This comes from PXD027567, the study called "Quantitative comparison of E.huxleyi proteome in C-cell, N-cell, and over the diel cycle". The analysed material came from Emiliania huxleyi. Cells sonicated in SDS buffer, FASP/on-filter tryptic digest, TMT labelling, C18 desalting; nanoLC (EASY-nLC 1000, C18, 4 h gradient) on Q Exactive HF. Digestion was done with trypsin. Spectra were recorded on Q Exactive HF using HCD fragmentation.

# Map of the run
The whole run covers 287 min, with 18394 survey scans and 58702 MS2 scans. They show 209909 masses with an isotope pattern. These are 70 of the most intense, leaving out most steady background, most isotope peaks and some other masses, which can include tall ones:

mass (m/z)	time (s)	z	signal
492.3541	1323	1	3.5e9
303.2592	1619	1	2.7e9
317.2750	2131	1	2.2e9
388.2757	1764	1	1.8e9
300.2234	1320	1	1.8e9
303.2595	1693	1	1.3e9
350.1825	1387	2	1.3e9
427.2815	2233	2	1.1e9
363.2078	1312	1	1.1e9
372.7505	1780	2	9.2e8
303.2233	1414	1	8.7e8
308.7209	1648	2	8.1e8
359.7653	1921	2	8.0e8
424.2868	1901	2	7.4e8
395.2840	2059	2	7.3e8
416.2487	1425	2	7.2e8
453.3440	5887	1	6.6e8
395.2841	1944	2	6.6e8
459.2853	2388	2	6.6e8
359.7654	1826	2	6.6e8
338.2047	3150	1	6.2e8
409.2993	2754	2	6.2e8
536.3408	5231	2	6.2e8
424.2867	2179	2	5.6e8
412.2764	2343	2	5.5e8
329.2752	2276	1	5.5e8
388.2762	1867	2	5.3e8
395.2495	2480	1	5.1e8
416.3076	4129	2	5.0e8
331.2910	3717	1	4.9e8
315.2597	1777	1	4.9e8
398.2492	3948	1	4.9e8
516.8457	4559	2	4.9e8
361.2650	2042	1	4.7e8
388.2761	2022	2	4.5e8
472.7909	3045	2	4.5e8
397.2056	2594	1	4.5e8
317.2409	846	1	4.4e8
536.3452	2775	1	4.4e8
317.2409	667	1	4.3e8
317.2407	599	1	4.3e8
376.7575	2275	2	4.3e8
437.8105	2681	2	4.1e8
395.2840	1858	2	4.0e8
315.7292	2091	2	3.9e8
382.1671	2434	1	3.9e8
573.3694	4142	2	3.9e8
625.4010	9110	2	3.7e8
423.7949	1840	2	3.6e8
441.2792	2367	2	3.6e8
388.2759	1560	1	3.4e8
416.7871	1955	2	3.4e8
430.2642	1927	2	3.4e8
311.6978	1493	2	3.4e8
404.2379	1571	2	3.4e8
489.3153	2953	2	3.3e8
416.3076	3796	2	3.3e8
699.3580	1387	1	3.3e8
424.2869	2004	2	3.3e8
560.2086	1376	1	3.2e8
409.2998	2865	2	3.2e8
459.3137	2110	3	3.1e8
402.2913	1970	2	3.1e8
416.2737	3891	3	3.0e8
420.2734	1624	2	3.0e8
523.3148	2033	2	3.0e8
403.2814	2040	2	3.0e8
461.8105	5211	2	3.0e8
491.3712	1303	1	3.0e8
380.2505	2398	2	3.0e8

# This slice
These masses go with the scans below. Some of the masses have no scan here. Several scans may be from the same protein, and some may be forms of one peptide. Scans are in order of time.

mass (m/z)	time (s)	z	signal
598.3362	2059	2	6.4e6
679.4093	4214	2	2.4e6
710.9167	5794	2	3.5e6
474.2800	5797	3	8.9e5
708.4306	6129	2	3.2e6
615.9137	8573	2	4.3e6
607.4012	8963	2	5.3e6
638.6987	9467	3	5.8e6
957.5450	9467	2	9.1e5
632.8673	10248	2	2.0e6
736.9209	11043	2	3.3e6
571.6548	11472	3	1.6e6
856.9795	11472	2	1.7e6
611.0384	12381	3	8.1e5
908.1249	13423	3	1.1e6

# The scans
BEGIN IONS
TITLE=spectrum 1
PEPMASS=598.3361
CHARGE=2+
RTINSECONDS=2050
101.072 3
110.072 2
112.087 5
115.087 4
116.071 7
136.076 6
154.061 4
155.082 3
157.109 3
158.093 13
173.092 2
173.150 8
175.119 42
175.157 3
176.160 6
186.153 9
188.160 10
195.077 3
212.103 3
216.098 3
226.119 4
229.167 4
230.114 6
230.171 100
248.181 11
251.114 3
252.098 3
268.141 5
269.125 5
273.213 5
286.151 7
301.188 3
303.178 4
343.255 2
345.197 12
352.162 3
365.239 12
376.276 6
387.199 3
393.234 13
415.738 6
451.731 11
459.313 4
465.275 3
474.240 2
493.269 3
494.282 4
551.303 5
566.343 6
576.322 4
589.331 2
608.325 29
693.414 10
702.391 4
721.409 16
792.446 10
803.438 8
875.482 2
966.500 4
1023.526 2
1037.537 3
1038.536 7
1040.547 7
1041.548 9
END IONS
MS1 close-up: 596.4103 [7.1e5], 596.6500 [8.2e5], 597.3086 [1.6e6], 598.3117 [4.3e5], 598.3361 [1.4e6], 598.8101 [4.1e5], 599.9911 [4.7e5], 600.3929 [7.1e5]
Rank 1: [+229.1629]-YTGGIATQR
Match confidence: 99%
Other possibilities: none in contention
From: Peptidase C1A papain C-terminal domain-containing protein (EMIHUDRAFT_437057, R1DH86)
Peak labels: 101.072 (Imm-Q); 112.087 (Imm-R-NH3); 136.076 (Imm-Y); 157.109 (y1-H2O); 158.093 (y1-NH3); 175.119 (y1); 216.098 (internal TGG); 230.171 (intact tag); 286.151 (y2-NH3); 303.178 (y2); 365.239 (a1); 387.199 (y3-NH3); 393.234 (b1); 494.282 (b2); 551.303 (b3); 589.331 (p-H2O++); 608.325 (b4); 693.414 (a5); 702.391 (y7); 721.409 (b5); 792.446 (b6); 803.438 (y8); 875.482 (b7-H2O)

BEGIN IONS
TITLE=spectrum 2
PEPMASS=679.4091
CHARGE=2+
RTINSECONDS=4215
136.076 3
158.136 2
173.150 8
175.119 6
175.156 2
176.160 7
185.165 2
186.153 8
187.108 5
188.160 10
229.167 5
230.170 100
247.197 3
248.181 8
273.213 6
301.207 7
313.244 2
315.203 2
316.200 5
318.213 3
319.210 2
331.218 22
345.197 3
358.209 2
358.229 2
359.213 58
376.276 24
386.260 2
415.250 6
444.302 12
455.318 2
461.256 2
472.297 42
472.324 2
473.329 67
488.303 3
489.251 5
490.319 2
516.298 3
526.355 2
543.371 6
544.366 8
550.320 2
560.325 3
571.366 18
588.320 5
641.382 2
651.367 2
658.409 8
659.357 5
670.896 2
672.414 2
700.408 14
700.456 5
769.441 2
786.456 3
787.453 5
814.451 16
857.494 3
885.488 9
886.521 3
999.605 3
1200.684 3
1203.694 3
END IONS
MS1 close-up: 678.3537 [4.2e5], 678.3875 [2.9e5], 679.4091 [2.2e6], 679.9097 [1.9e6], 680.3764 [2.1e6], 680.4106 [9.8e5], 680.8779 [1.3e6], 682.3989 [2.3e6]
Rank 1: [+229.1629]-ELVENAPK[+229.1629]
Match confidence: 99%
Other possibilities: none in contention
From: Ribosomal protein L7/L12 C-terminal domain-containing protein (EHUX00137_LOCUS41683, A0A7S3X1C3)
Peak labels: 230.170 (intact tag); 331.218 (a1); 359.213 (b1); 376.276 (y1); 444.302 (a2); 455.318 (y2-H2O); 472.297 (b2); 473.329 (y2); 526.355 (y3-H2O); 543.371 (a3); 544.366 (y3); 571.366 (b3); 641.382 (y4-NH3); 658.409 (y4); 670.896 (p-NH3++); 672.414 (a4); 700.408 (b4); 769.441 (y5-H2O); 786.456 (a5); 787.453 (y5); 814.451 (b5); 857.494 (a6); 885.488 (b6); 886.521 (y6); 999.605 (y7)

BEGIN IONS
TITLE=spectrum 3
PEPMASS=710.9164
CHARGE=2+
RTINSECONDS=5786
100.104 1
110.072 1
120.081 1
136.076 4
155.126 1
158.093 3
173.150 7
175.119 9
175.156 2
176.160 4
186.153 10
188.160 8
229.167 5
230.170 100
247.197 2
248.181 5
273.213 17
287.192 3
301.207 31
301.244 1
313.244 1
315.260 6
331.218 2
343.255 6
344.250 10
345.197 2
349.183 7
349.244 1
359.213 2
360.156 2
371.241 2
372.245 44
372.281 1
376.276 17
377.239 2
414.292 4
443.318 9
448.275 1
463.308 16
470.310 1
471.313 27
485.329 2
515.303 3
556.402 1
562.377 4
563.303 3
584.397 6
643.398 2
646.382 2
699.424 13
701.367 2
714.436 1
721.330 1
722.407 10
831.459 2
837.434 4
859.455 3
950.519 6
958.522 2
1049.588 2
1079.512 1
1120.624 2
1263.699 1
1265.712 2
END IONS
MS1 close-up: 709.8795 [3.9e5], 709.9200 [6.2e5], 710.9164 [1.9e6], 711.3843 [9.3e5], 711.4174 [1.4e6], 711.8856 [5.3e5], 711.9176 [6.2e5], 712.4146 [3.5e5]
Rank 1: [+229.1629]-AAVIDC[+57.0215]VSK[+229.1629]
Match confidence: 99%
Other possibilities: none in contention
From: Large ribosomal subunit protein uL15 (EMIHUDRAFT_456021, R1DB32)
Peak labels: 230.170 (intact tag); 273.213 (a1); 301.207 (b1); 344.250 (a2); 372.245 (b2); 376.276 (y1); 443.318 (a3); 463.308 (y2); 471.313 (b3); 556.402 (a4); 562.377 (y3); 584.397 (b4); 699.424 (b5); 722.407 (y4); 831.459 (a6); 837.434 (y5); 859.455 (b6); 950.519 (y6); 958.522 (b7); 1049.588 (y7); 1120.624 (y8)
Probable second peptide in the scan: [+229.1629]-LAATGAPFDSSR (2+, m/z 711.38): 175.119 (y1); 349.183 (y3); 414.292 (b2); 485.329 (b3); 643.398 (b5); 714.436 (b6); 1079.512 (y11)

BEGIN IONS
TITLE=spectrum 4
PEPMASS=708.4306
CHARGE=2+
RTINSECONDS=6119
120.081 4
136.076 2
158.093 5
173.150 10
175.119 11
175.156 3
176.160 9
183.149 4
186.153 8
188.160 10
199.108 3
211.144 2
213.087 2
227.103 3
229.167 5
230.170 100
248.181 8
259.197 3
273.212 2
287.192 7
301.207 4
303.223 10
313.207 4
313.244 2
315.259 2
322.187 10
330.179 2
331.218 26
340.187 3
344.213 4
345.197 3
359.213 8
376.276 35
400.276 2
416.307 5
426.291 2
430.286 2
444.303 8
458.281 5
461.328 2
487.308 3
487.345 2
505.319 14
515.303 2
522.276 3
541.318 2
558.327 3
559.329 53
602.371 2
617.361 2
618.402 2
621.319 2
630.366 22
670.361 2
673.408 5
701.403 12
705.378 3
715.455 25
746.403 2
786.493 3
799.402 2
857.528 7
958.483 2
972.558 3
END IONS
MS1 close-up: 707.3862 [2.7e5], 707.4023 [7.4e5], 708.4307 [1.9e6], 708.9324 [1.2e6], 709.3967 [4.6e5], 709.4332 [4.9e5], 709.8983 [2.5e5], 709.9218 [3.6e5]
Rank 1: [+229.1629]-TIDAAPIEK[+229.1629]
Match confidence: 99%
Other possibilities: none in contention
From: Peptidase C1A papain C-terminal domain-containing protein (EMIHUDRAFT_437057, R1DH86)
Peak labels: 183.149 (internal PI-CO); 211.144 (internal PI); 230.170 (intact tag); 303.223 (a1); 331.218 (b1); 340.187 (internal PIE); 376.276 (y1); 416.307 (a2); 426.291 (b2-H2O); 444.303 (b2); 487.308 (y2-H2O); 505.319 (y2); 541.318 (b3-H2O); 559.329 (b3); 602.371 (a4); 618.402 (y3); 630.366 (b4); 673.408 (a5); 701.403 (b5); 715.455 (y4); 786.493 (y5); 857.528 (y6); 972.558 (y7)

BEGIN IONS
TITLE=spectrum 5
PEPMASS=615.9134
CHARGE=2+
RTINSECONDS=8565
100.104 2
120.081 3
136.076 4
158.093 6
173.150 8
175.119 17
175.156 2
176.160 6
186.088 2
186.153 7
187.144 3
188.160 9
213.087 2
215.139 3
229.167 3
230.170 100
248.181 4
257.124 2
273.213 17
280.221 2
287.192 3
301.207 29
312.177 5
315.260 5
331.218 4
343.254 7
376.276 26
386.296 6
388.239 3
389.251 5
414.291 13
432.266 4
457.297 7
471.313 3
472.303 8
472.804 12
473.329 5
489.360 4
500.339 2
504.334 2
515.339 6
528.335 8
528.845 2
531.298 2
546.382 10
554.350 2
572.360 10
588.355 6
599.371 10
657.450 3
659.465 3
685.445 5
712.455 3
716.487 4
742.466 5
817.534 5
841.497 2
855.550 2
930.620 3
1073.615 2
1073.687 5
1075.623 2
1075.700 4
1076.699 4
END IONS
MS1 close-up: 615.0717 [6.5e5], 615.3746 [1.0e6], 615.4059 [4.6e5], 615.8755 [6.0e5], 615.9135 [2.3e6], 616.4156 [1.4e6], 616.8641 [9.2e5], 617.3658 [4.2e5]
Rank 1: [+229.1629]-ALTGLGLK[+229.1629]
Match confidence: 99%
Other possibilities: none in contention
From: Ribosomal protein L7/L12 C-terminal domain-containing protein (EHUX00137_LOCUS41683, A0A7S3X1C3)
Peak labels: 230.170 (intact tag); 273.213 (a1); 301.207 (b1); 376.276 (y1); 386.296 (a2); 414.291 (b2); 457.297 (y7-NH3++); 489.360 (y2); 515.339 (b3); 546.382 (y3); 554.350 (b4-H2O); 572.360 (b4); 657.450 (a5); 659.465 (y4); 685.445 (b5); 716.487 (y5); 742.466 (b6); 817.534 (y6); 855.550 (b7); 930.620 (y7)

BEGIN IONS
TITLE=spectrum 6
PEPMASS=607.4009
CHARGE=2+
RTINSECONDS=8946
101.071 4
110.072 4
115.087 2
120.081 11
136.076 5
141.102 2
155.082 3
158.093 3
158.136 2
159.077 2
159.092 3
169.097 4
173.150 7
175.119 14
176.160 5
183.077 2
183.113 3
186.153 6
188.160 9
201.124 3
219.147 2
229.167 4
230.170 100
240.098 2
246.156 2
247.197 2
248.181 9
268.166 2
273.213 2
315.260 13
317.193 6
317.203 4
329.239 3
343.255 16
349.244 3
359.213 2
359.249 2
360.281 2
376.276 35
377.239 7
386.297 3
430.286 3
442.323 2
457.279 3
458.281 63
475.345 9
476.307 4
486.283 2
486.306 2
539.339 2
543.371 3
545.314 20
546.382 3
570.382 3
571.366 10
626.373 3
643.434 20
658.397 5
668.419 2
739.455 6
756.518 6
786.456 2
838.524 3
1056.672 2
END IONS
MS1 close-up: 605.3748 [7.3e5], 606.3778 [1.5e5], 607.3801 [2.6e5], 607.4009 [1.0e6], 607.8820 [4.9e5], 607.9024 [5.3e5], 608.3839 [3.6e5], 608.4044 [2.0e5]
Rank 1: [+229.1629]-LDPALVK[+229.1629]
Match confidence: 40%
Other possibilities: something else (60%)
From: Uncharacterized protein (EMIHUDRAFT_451334, R1DTK3), if the peptide is right
Peak labels: 230.170 (intact tag); 315.260 (a1); 343.255 (b1); 359.249 (y1-NH3); 376.276 (y1); 430.286 (a2); 458.281 (b2); 475.345 (y2); 626.373 (b4); 739.455 (b5); 756.518 (y5); 838.524 (b6)

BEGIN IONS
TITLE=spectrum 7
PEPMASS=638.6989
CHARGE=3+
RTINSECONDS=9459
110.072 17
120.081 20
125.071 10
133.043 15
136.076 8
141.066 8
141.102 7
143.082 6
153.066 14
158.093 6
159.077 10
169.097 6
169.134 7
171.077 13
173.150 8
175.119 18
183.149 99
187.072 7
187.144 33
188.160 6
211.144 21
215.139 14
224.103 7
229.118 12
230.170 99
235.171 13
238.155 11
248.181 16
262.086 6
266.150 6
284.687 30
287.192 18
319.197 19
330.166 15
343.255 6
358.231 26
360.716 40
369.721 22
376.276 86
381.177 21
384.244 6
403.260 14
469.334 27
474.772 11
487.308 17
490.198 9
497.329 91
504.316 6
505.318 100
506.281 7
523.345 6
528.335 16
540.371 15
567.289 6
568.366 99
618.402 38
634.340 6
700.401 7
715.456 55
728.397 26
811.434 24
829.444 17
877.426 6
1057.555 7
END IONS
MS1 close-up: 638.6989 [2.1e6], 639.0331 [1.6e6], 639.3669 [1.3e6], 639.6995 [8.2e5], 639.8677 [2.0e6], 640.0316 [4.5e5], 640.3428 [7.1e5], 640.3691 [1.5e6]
Against scan 4, this peptide measures about 498.23 Da heavier. Recurring here: that scan's y1, y2, y3 and y4. Shifted by that mass: that scan's b1 to 829.444 (b6 here), b3 to 1057.555 (b8 here).
Rank 1: [+229.1629]-GPIAC[+57.0215]TIDAAPIEK[+229.1629]
Match confidence: 99%
Other possibilities: none in contention
From: Peptidase C1A papain C-terminal domain-containing protein (EMIHUDRAFT_437057, R1DH86)
Peak labels: 133.043 (Imm-C(cam)); 141.102 (internal AP-CO); 143.082 (internal AA); 159.077 (internal DA-CO); 169.097 (internal AP); 183.149 (internal PI-CO); 187.072 (internal DA); 187.144 (internal TI-CO); 211.144 (internal PI); 215.139 (internal TI); 229.118 (internal ID); 230.170 (intact tag); 262.086 (internal C[+57.0215]T); 287.192 (b1); 330.166 (internal TID); 358.231 (y4++); 376.276 (y1); 384.244 (b2); 469.334 (a3); 487.308 (y2-H2O); 490.198 (internal C[+57.0215]TID); 497.329 (b3); 505.318 (y2); 540.371 (a4); 568.366 (b4); 618.402 (y3); 700.401 (a5); 715.456 (y4); 728.397 (b5); 811.434 (b6-H2O); 829.444 (b6); 1057.555 (b8)

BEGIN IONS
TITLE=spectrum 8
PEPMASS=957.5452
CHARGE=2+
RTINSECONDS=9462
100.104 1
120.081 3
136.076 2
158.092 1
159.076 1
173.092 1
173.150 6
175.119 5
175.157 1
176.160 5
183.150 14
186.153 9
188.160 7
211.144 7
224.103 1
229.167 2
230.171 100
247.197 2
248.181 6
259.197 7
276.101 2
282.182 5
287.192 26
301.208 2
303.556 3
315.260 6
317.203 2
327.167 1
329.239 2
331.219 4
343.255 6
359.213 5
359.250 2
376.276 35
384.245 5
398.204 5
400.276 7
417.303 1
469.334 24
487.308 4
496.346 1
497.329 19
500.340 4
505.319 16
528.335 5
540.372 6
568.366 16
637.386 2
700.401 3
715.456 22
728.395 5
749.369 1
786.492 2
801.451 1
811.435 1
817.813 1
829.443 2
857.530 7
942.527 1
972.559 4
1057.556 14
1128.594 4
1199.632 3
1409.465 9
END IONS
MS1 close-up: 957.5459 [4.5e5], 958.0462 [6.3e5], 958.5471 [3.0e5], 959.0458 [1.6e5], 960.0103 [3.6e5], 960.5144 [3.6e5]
Same neutral mass as scan 7, in a different charge state and at about the same time. Shared peaks include that scan's b3, b4, b5, b6, b8, y1, y2 and y4.
Rank 1: [+229.1629]-GPIAC[+57.0215]TIDAAPIEK[+229.1629]
Match confidence: 99%
Other possibilities: none in contention
From: Peptidase C1A papain C-terminal domain-containing protein (EMIHUDRAFT_437057, R1DH86)
Peak labels: 183.150 (internal PI-CO); 211.144 (internal PI); 230.171 (intact tag); 259.197 (a1); 282.182 (internal PIA); 287.192 (b1); 359.250 (y1-NH3); 376.276 (y1); 384.245 (b2); 469.334 (a3); 487.308 (y2-H2O); 497.329 (b3); 505.319 (y2); 540.372 (a4); 568.366 (b4); 700.401 (a5); 715.456 (y4); 728.395 (b5); 786.492 (y5); 801.451 (a6); 811.435 (b6-H2O); 829.443 (b6); 857.530 (y6); 942.527 (b7); 972.559 (y7); 1057.556 (b8); 1128.594 (b9); 1199.632 (b10)

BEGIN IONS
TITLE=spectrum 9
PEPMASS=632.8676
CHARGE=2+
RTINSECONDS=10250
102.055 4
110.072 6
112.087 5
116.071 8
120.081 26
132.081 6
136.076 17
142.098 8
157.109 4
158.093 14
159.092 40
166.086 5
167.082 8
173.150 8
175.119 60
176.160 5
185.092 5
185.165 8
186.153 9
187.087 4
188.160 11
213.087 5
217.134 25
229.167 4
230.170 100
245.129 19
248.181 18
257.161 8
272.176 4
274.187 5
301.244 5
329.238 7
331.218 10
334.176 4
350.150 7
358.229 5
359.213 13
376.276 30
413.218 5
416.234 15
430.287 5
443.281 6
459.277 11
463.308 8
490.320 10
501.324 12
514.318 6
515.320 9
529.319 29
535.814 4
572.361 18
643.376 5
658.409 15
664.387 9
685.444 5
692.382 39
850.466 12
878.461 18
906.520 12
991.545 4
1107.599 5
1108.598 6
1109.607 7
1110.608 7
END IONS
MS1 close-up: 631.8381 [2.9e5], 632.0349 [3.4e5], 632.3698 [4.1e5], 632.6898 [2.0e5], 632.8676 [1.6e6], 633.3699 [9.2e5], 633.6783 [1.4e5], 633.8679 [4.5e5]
Rank 1: [+229.1629]-EGLYWIVR
Match confidence: 99%
Other possibilities: none in contention
From: Peptidase C1A papain C-terminal domain-containing protein (EMIHUDRAFT_437057, R1DH86)
Peak labels: 102.055 (Imm-E); 112.087 (Imm-R-NH3); 136.076 (Imm-Y); 157.109 (y1-H2O); 158.093 (y1-NH3); 159.092 (Imm-W); 175.119 (y1); 230.170 (intact tag); 257.161 (y2-NH3); 274.187 (y2); 331.218 (a1); 334.176 (internal GLY); 359.213 (b1); 416.234 (b2); 501.324 (a3); 529.319 (b3); 664.387 (a4); 692.382 (b4); 850.466 (a5); 878.461 (b5); 906.520 (y7); 991.545 (b6)

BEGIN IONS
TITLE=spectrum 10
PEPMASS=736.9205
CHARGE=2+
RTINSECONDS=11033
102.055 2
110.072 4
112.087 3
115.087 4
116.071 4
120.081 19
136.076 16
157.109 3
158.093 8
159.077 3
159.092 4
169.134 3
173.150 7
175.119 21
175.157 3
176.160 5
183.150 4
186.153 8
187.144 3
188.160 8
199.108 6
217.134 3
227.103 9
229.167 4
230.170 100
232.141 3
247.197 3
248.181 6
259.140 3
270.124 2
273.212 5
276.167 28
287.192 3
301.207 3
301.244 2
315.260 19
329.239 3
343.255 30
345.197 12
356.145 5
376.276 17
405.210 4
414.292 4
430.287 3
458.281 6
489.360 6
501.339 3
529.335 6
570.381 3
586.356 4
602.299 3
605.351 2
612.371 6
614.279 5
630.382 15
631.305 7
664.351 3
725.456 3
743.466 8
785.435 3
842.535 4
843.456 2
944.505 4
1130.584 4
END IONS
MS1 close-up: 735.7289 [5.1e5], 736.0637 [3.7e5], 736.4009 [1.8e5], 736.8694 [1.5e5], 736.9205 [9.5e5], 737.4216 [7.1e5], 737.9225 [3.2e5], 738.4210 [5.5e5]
Rank 1: [+229.1629]-LWTLVPEETR
Match confidence: 99%
Other possibilities: none in contention
From: Large ribosomal subunit protein uL15 (EMIHUDRAFT_456021, R1DB32)
Peak labels: 102.055 (Imm-E); 112.087 (Imm-R-NH3); 157.109 (y1-H2O); 158.093 (y1-NH3); 159.092 (Imm-W); 175.119 (y1); 230.170 (intact tag); 259.140 (y2-NH3); 276.167 (y2); 315.260 (a1); 343.255 (b1); 356.145 (internal PEE); 405.210 (y3); 501.339 (a2); 529.335 (b2); 612.371 (b3-H2O); 614.279 (y5-NH3); 630.382 (b3); 631.305 (y5); 725.456 (b4-H2O); 743.466 (b4); 842.535 (b5); 843.456 (y7); 944.505 (y8); 1130.584 (y9)

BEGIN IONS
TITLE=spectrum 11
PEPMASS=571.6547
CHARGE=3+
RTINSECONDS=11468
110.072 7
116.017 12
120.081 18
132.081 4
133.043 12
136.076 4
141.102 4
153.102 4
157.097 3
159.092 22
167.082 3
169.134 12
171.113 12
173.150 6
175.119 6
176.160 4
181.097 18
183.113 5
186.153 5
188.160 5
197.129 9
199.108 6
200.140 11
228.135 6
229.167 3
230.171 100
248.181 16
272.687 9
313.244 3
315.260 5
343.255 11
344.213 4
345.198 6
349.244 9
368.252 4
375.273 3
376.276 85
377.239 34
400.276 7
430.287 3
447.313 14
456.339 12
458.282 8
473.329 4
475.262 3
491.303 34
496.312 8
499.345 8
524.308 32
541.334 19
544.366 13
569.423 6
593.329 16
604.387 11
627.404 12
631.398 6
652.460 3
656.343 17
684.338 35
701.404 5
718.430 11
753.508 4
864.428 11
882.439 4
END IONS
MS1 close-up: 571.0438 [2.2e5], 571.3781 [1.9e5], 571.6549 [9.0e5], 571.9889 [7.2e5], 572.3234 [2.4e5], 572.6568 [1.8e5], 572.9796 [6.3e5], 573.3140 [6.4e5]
Rank 1: [+229.1629]-FFC[+57.0215]PTINLDK[+229.1629]
Match confidence: 99%
Other possibilities: none in contention
From: Large ribosomal subunit protein uL15 (EMIHUDRAFT_456021, R1DB32)
Peak labels: 120.081 (Imm-F); 133.043 (Imm-C(cam)); 230.171 (intact tag); 349.244 (a1); 376.276 (y1); 377.239 (b1); 491.303 (y2); 496.312 (a2); 524.308 (b2); 604.387 (y3); 656.343 (a3); 684.338 (b3); 701.404 (y4-NH3); 718.430 (y4); 864.428 (b5-H2O); 882.439 (b5)

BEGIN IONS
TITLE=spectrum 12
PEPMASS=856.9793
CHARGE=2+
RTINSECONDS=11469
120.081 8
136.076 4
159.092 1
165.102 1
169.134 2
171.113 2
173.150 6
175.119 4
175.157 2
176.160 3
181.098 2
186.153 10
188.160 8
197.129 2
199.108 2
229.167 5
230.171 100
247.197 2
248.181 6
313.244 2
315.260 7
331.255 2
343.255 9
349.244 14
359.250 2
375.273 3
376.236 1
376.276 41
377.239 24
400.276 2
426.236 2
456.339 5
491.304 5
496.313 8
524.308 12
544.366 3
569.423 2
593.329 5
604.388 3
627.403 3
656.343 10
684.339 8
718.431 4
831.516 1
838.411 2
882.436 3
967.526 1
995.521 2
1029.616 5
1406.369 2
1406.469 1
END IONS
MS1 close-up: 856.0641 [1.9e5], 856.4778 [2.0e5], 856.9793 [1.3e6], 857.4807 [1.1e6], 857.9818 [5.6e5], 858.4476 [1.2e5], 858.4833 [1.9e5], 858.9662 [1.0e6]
The same neutral mass as scan 11, at another charge and at about the same time. The peaks in common include that scan's b1, b2, b3, b5, y1, y2, y3 and y4.
Rank 1: [+229.1629]-FFC[+57.0215]PTINLDK[+229.1629]
Match confidence: 99%
Other possibilities: none in contention
From: Large ribosomal subunit protein uL15 (EMIHUDRAFT_456021, R1DB32)
Peak labels: 120.081 (Imm-F); 171.113 (internal PT-CO); 181.098 (internal PT-H2O); 199.108 (internal PT); 230.171 (intact tag); 349.244 (a1); 359.250 (y1-NH3); 376.276 (y1); 377.239 (b1); 426.236 (internal PTIN); 491.304 (y2); 496.313 (a2); 524.308 (b2); 604.388 (y3); 656.343 (a3); 684.339 (b3); 718.431 (y4); 831.516 (y5); 882.436 (b5); 967.526 (a6); 995.521 (b6); 1029.616 (y7)

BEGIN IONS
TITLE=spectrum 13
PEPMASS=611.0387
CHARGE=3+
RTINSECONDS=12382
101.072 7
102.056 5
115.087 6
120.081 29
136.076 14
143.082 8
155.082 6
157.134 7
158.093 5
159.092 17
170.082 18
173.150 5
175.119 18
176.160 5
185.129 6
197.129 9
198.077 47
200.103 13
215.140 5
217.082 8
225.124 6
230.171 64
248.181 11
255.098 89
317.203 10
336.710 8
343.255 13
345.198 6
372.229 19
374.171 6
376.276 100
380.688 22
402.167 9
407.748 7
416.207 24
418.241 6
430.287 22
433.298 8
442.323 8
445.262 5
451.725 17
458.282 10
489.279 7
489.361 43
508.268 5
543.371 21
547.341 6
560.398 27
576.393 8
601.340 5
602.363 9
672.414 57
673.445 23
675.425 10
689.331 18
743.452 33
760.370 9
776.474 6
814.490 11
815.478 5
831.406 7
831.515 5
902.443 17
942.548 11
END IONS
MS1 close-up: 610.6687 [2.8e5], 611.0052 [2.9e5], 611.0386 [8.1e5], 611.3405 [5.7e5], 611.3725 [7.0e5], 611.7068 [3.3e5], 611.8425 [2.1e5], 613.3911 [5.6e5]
Rank 1: [+229.1629]-SLLEAAQLTDALK[+229.1629]
Match confidence: 99%
Other possibilities: none in contention
From: Ribosomal protein L7/L12 C-terminal domain-containing protein (EHUX00137_LOCUS41683, A0A7S3X1C3)
Peak labels: 101.072 (Imm-Q); 102.056 (Imm-E); 230.171 (intact tag); 317.203 (b1); 376.276 (y1); 430.287 (b2); 489.361 (y2); 543.371 (b3); 560.398 (y3); 672.414 (b4); 675.425 (y4); 743.452 (b5); 776.474 (y5); 814.490 (b6); 942.548 (b7)

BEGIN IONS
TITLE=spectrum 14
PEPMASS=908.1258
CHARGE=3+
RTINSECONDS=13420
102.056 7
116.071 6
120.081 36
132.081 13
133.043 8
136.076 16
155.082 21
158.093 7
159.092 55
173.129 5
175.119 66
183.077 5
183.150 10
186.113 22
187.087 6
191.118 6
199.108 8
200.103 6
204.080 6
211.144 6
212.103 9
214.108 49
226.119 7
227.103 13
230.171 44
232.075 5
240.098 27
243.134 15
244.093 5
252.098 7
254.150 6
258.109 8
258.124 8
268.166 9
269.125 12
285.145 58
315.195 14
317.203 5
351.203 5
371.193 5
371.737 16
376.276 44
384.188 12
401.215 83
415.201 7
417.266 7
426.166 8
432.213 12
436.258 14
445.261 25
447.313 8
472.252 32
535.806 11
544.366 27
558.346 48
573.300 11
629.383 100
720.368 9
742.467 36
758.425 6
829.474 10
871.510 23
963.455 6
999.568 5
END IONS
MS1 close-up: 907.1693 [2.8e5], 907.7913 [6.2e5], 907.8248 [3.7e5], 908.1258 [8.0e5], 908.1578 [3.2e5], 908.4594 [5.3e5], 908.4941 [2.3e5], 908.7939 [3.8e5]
Rank 1: [+229.1629]-SGALALEQAC[+57.0215]AWATVQDFTAPER isolated at M+1
Match confidence: 99%
Other possibilities: none in contention
From: Peptidase C1A papain C-terminal domain-containing protein (EMIHUDRAFT_437057, R1DH86)
Peak labels: 102.056 (Imm-E); 120.081 (Imm-F); 133.043 (Imm-C(cam)); 158.093 (y1-NH3); 159.092 (Imm-W); 175.119 (y1); 199.108 (internal PE-CO); 200.103 (internal QA); 204.080 (internal AC[+57.0215]-CO); 227.103 (internal PE); 230.171 (intact tag); 232.075 (internal AC[+57.0215]); 240.098 (internal EQ-H2O); 243.134 (internal LE); 244.093 (internal QD); 258.109 (internal EQ); 258.124 (internal AW); 317.203 (b1); 371.193 (internal LEQ); 384.188 (y3-NH3); 401.215 (y3); 417.266 (a3); 445.261 (b3); 472.252 (y4); 558.346 (b4); 573.300 (y5); 629.383 (b5); 720.368 (y6); 742.467 (b6); 871.510 (b7); 963.455 (y8); 999.568 (b8)

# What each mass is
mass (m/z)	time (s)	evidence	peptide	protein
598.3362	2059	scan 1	[+229.1629]-YTGGIATQR	Peptidase C1A papain C-terminal domain-containing protein (R1DH86)
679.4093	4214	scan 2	[+229.1629]-ELVENAPK[+229.1629]	Ribosomal protein L7/L12 C-terminal domain-containing protein (A0A7S3X1C3)
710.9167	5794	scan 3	[+229.1629]-AAVIDC[+57.0215]VSK[+229.1629]	Large ribosomal subunit protein uL15 (R1DB32)
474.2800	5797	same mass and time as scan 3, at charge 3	[+229.1629]-AAVIDC[+57.0215]VSK[+229.1629]	Large ribosomal subunit protein uL15 (R1DB32)
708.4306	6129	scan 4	[+229.1629]-TIDAAPIEK[+229.1629]	Peptidase C1A papain C-terminal domain-containing protein (R1DH86)
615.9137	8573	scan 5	[+229.1629]-ALTGLGLK[+229.1629]	Ribosomal protein L7/L12 C-terminal domain-containing protein (A0A7S3X1C3)
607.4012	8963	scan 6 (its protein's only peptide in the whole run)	[+229.1629]-LDPALVK[+229.1629] (only a guess)	Uncharacterized protein (R1DTK3), if the peptide is right (rests on one peptide)
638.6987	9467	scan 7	[+229.1629]-GPIAC[+57.0215]TIDAAPIEK[+229.1629]	Peptidase C1A papain C-terminal domain-containing protein (R1DH86)
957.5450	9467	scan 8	[+229.1629]-GPIAC[+57.0215]TIDAAPIEK[+229.1629]	Peptidase C1A papain C-terminal domain-containing protein (R1DH86)
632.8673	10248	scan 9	[+229.1629]-EGLYWIVR	Peptidase C1A papain C-terminal domain-containing protein (R1DH86)
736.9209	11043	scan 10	[+229.1629]-LWTLVPEETR	Large ribosomal subunit protein uL15 (R1DB32)
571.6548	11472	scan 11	[+229.1629]-FFC[+57.0215]PTINLDK[+229.1629]	Large ribosomal subunit protein uL15 (R1DB32)
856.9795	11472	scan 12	[+229.1629]-FFC[+57.0215]PTINLDK[+229.1629]	Large ribosomal subunit protein uL15 (R1DB32)
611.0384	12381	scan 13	[+229.1629]-SLLEAAQLTDALK[+229.1629]	Ribosomal protein L7/L12 C-terminal domain-containing protein (A0A7S3X1C3)
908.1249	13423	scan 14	[+229.1629]-SGALALEQAC[+57.0215]AWATVQDFTAPER isolated at M+1	Peptidase C1A papain C-terminal domain-containing protein (R1DH86)

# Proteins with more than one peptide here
- Scans 1, 4, 7, 8, 9 and 14: 5 peptides of Peptidase C1A papain C-terminal domain-containing protein (EMIHUDRAFT_437057, R1DH86). These scans cover residues 221-243, 262-269 and 286-308 of its 350 residues.
- Scans 2, 5 and 13: 3 peptides of Ribosomal protein L7/L12 C-terminal domain-containing protein (EHUX00137_LOCUS41683, A0A7S3X1C3). These scans cover residues 101-113, 173-180 and 184-191 of its 313 residues.
- Scans 3, 10, 11 and 12: 3 peptides of Large ribosomal subunit protein uL15 (EMIHUDRAFT_456021, R1DB32). These scans cover residues 72-91 and 100-108 of its 150 residues.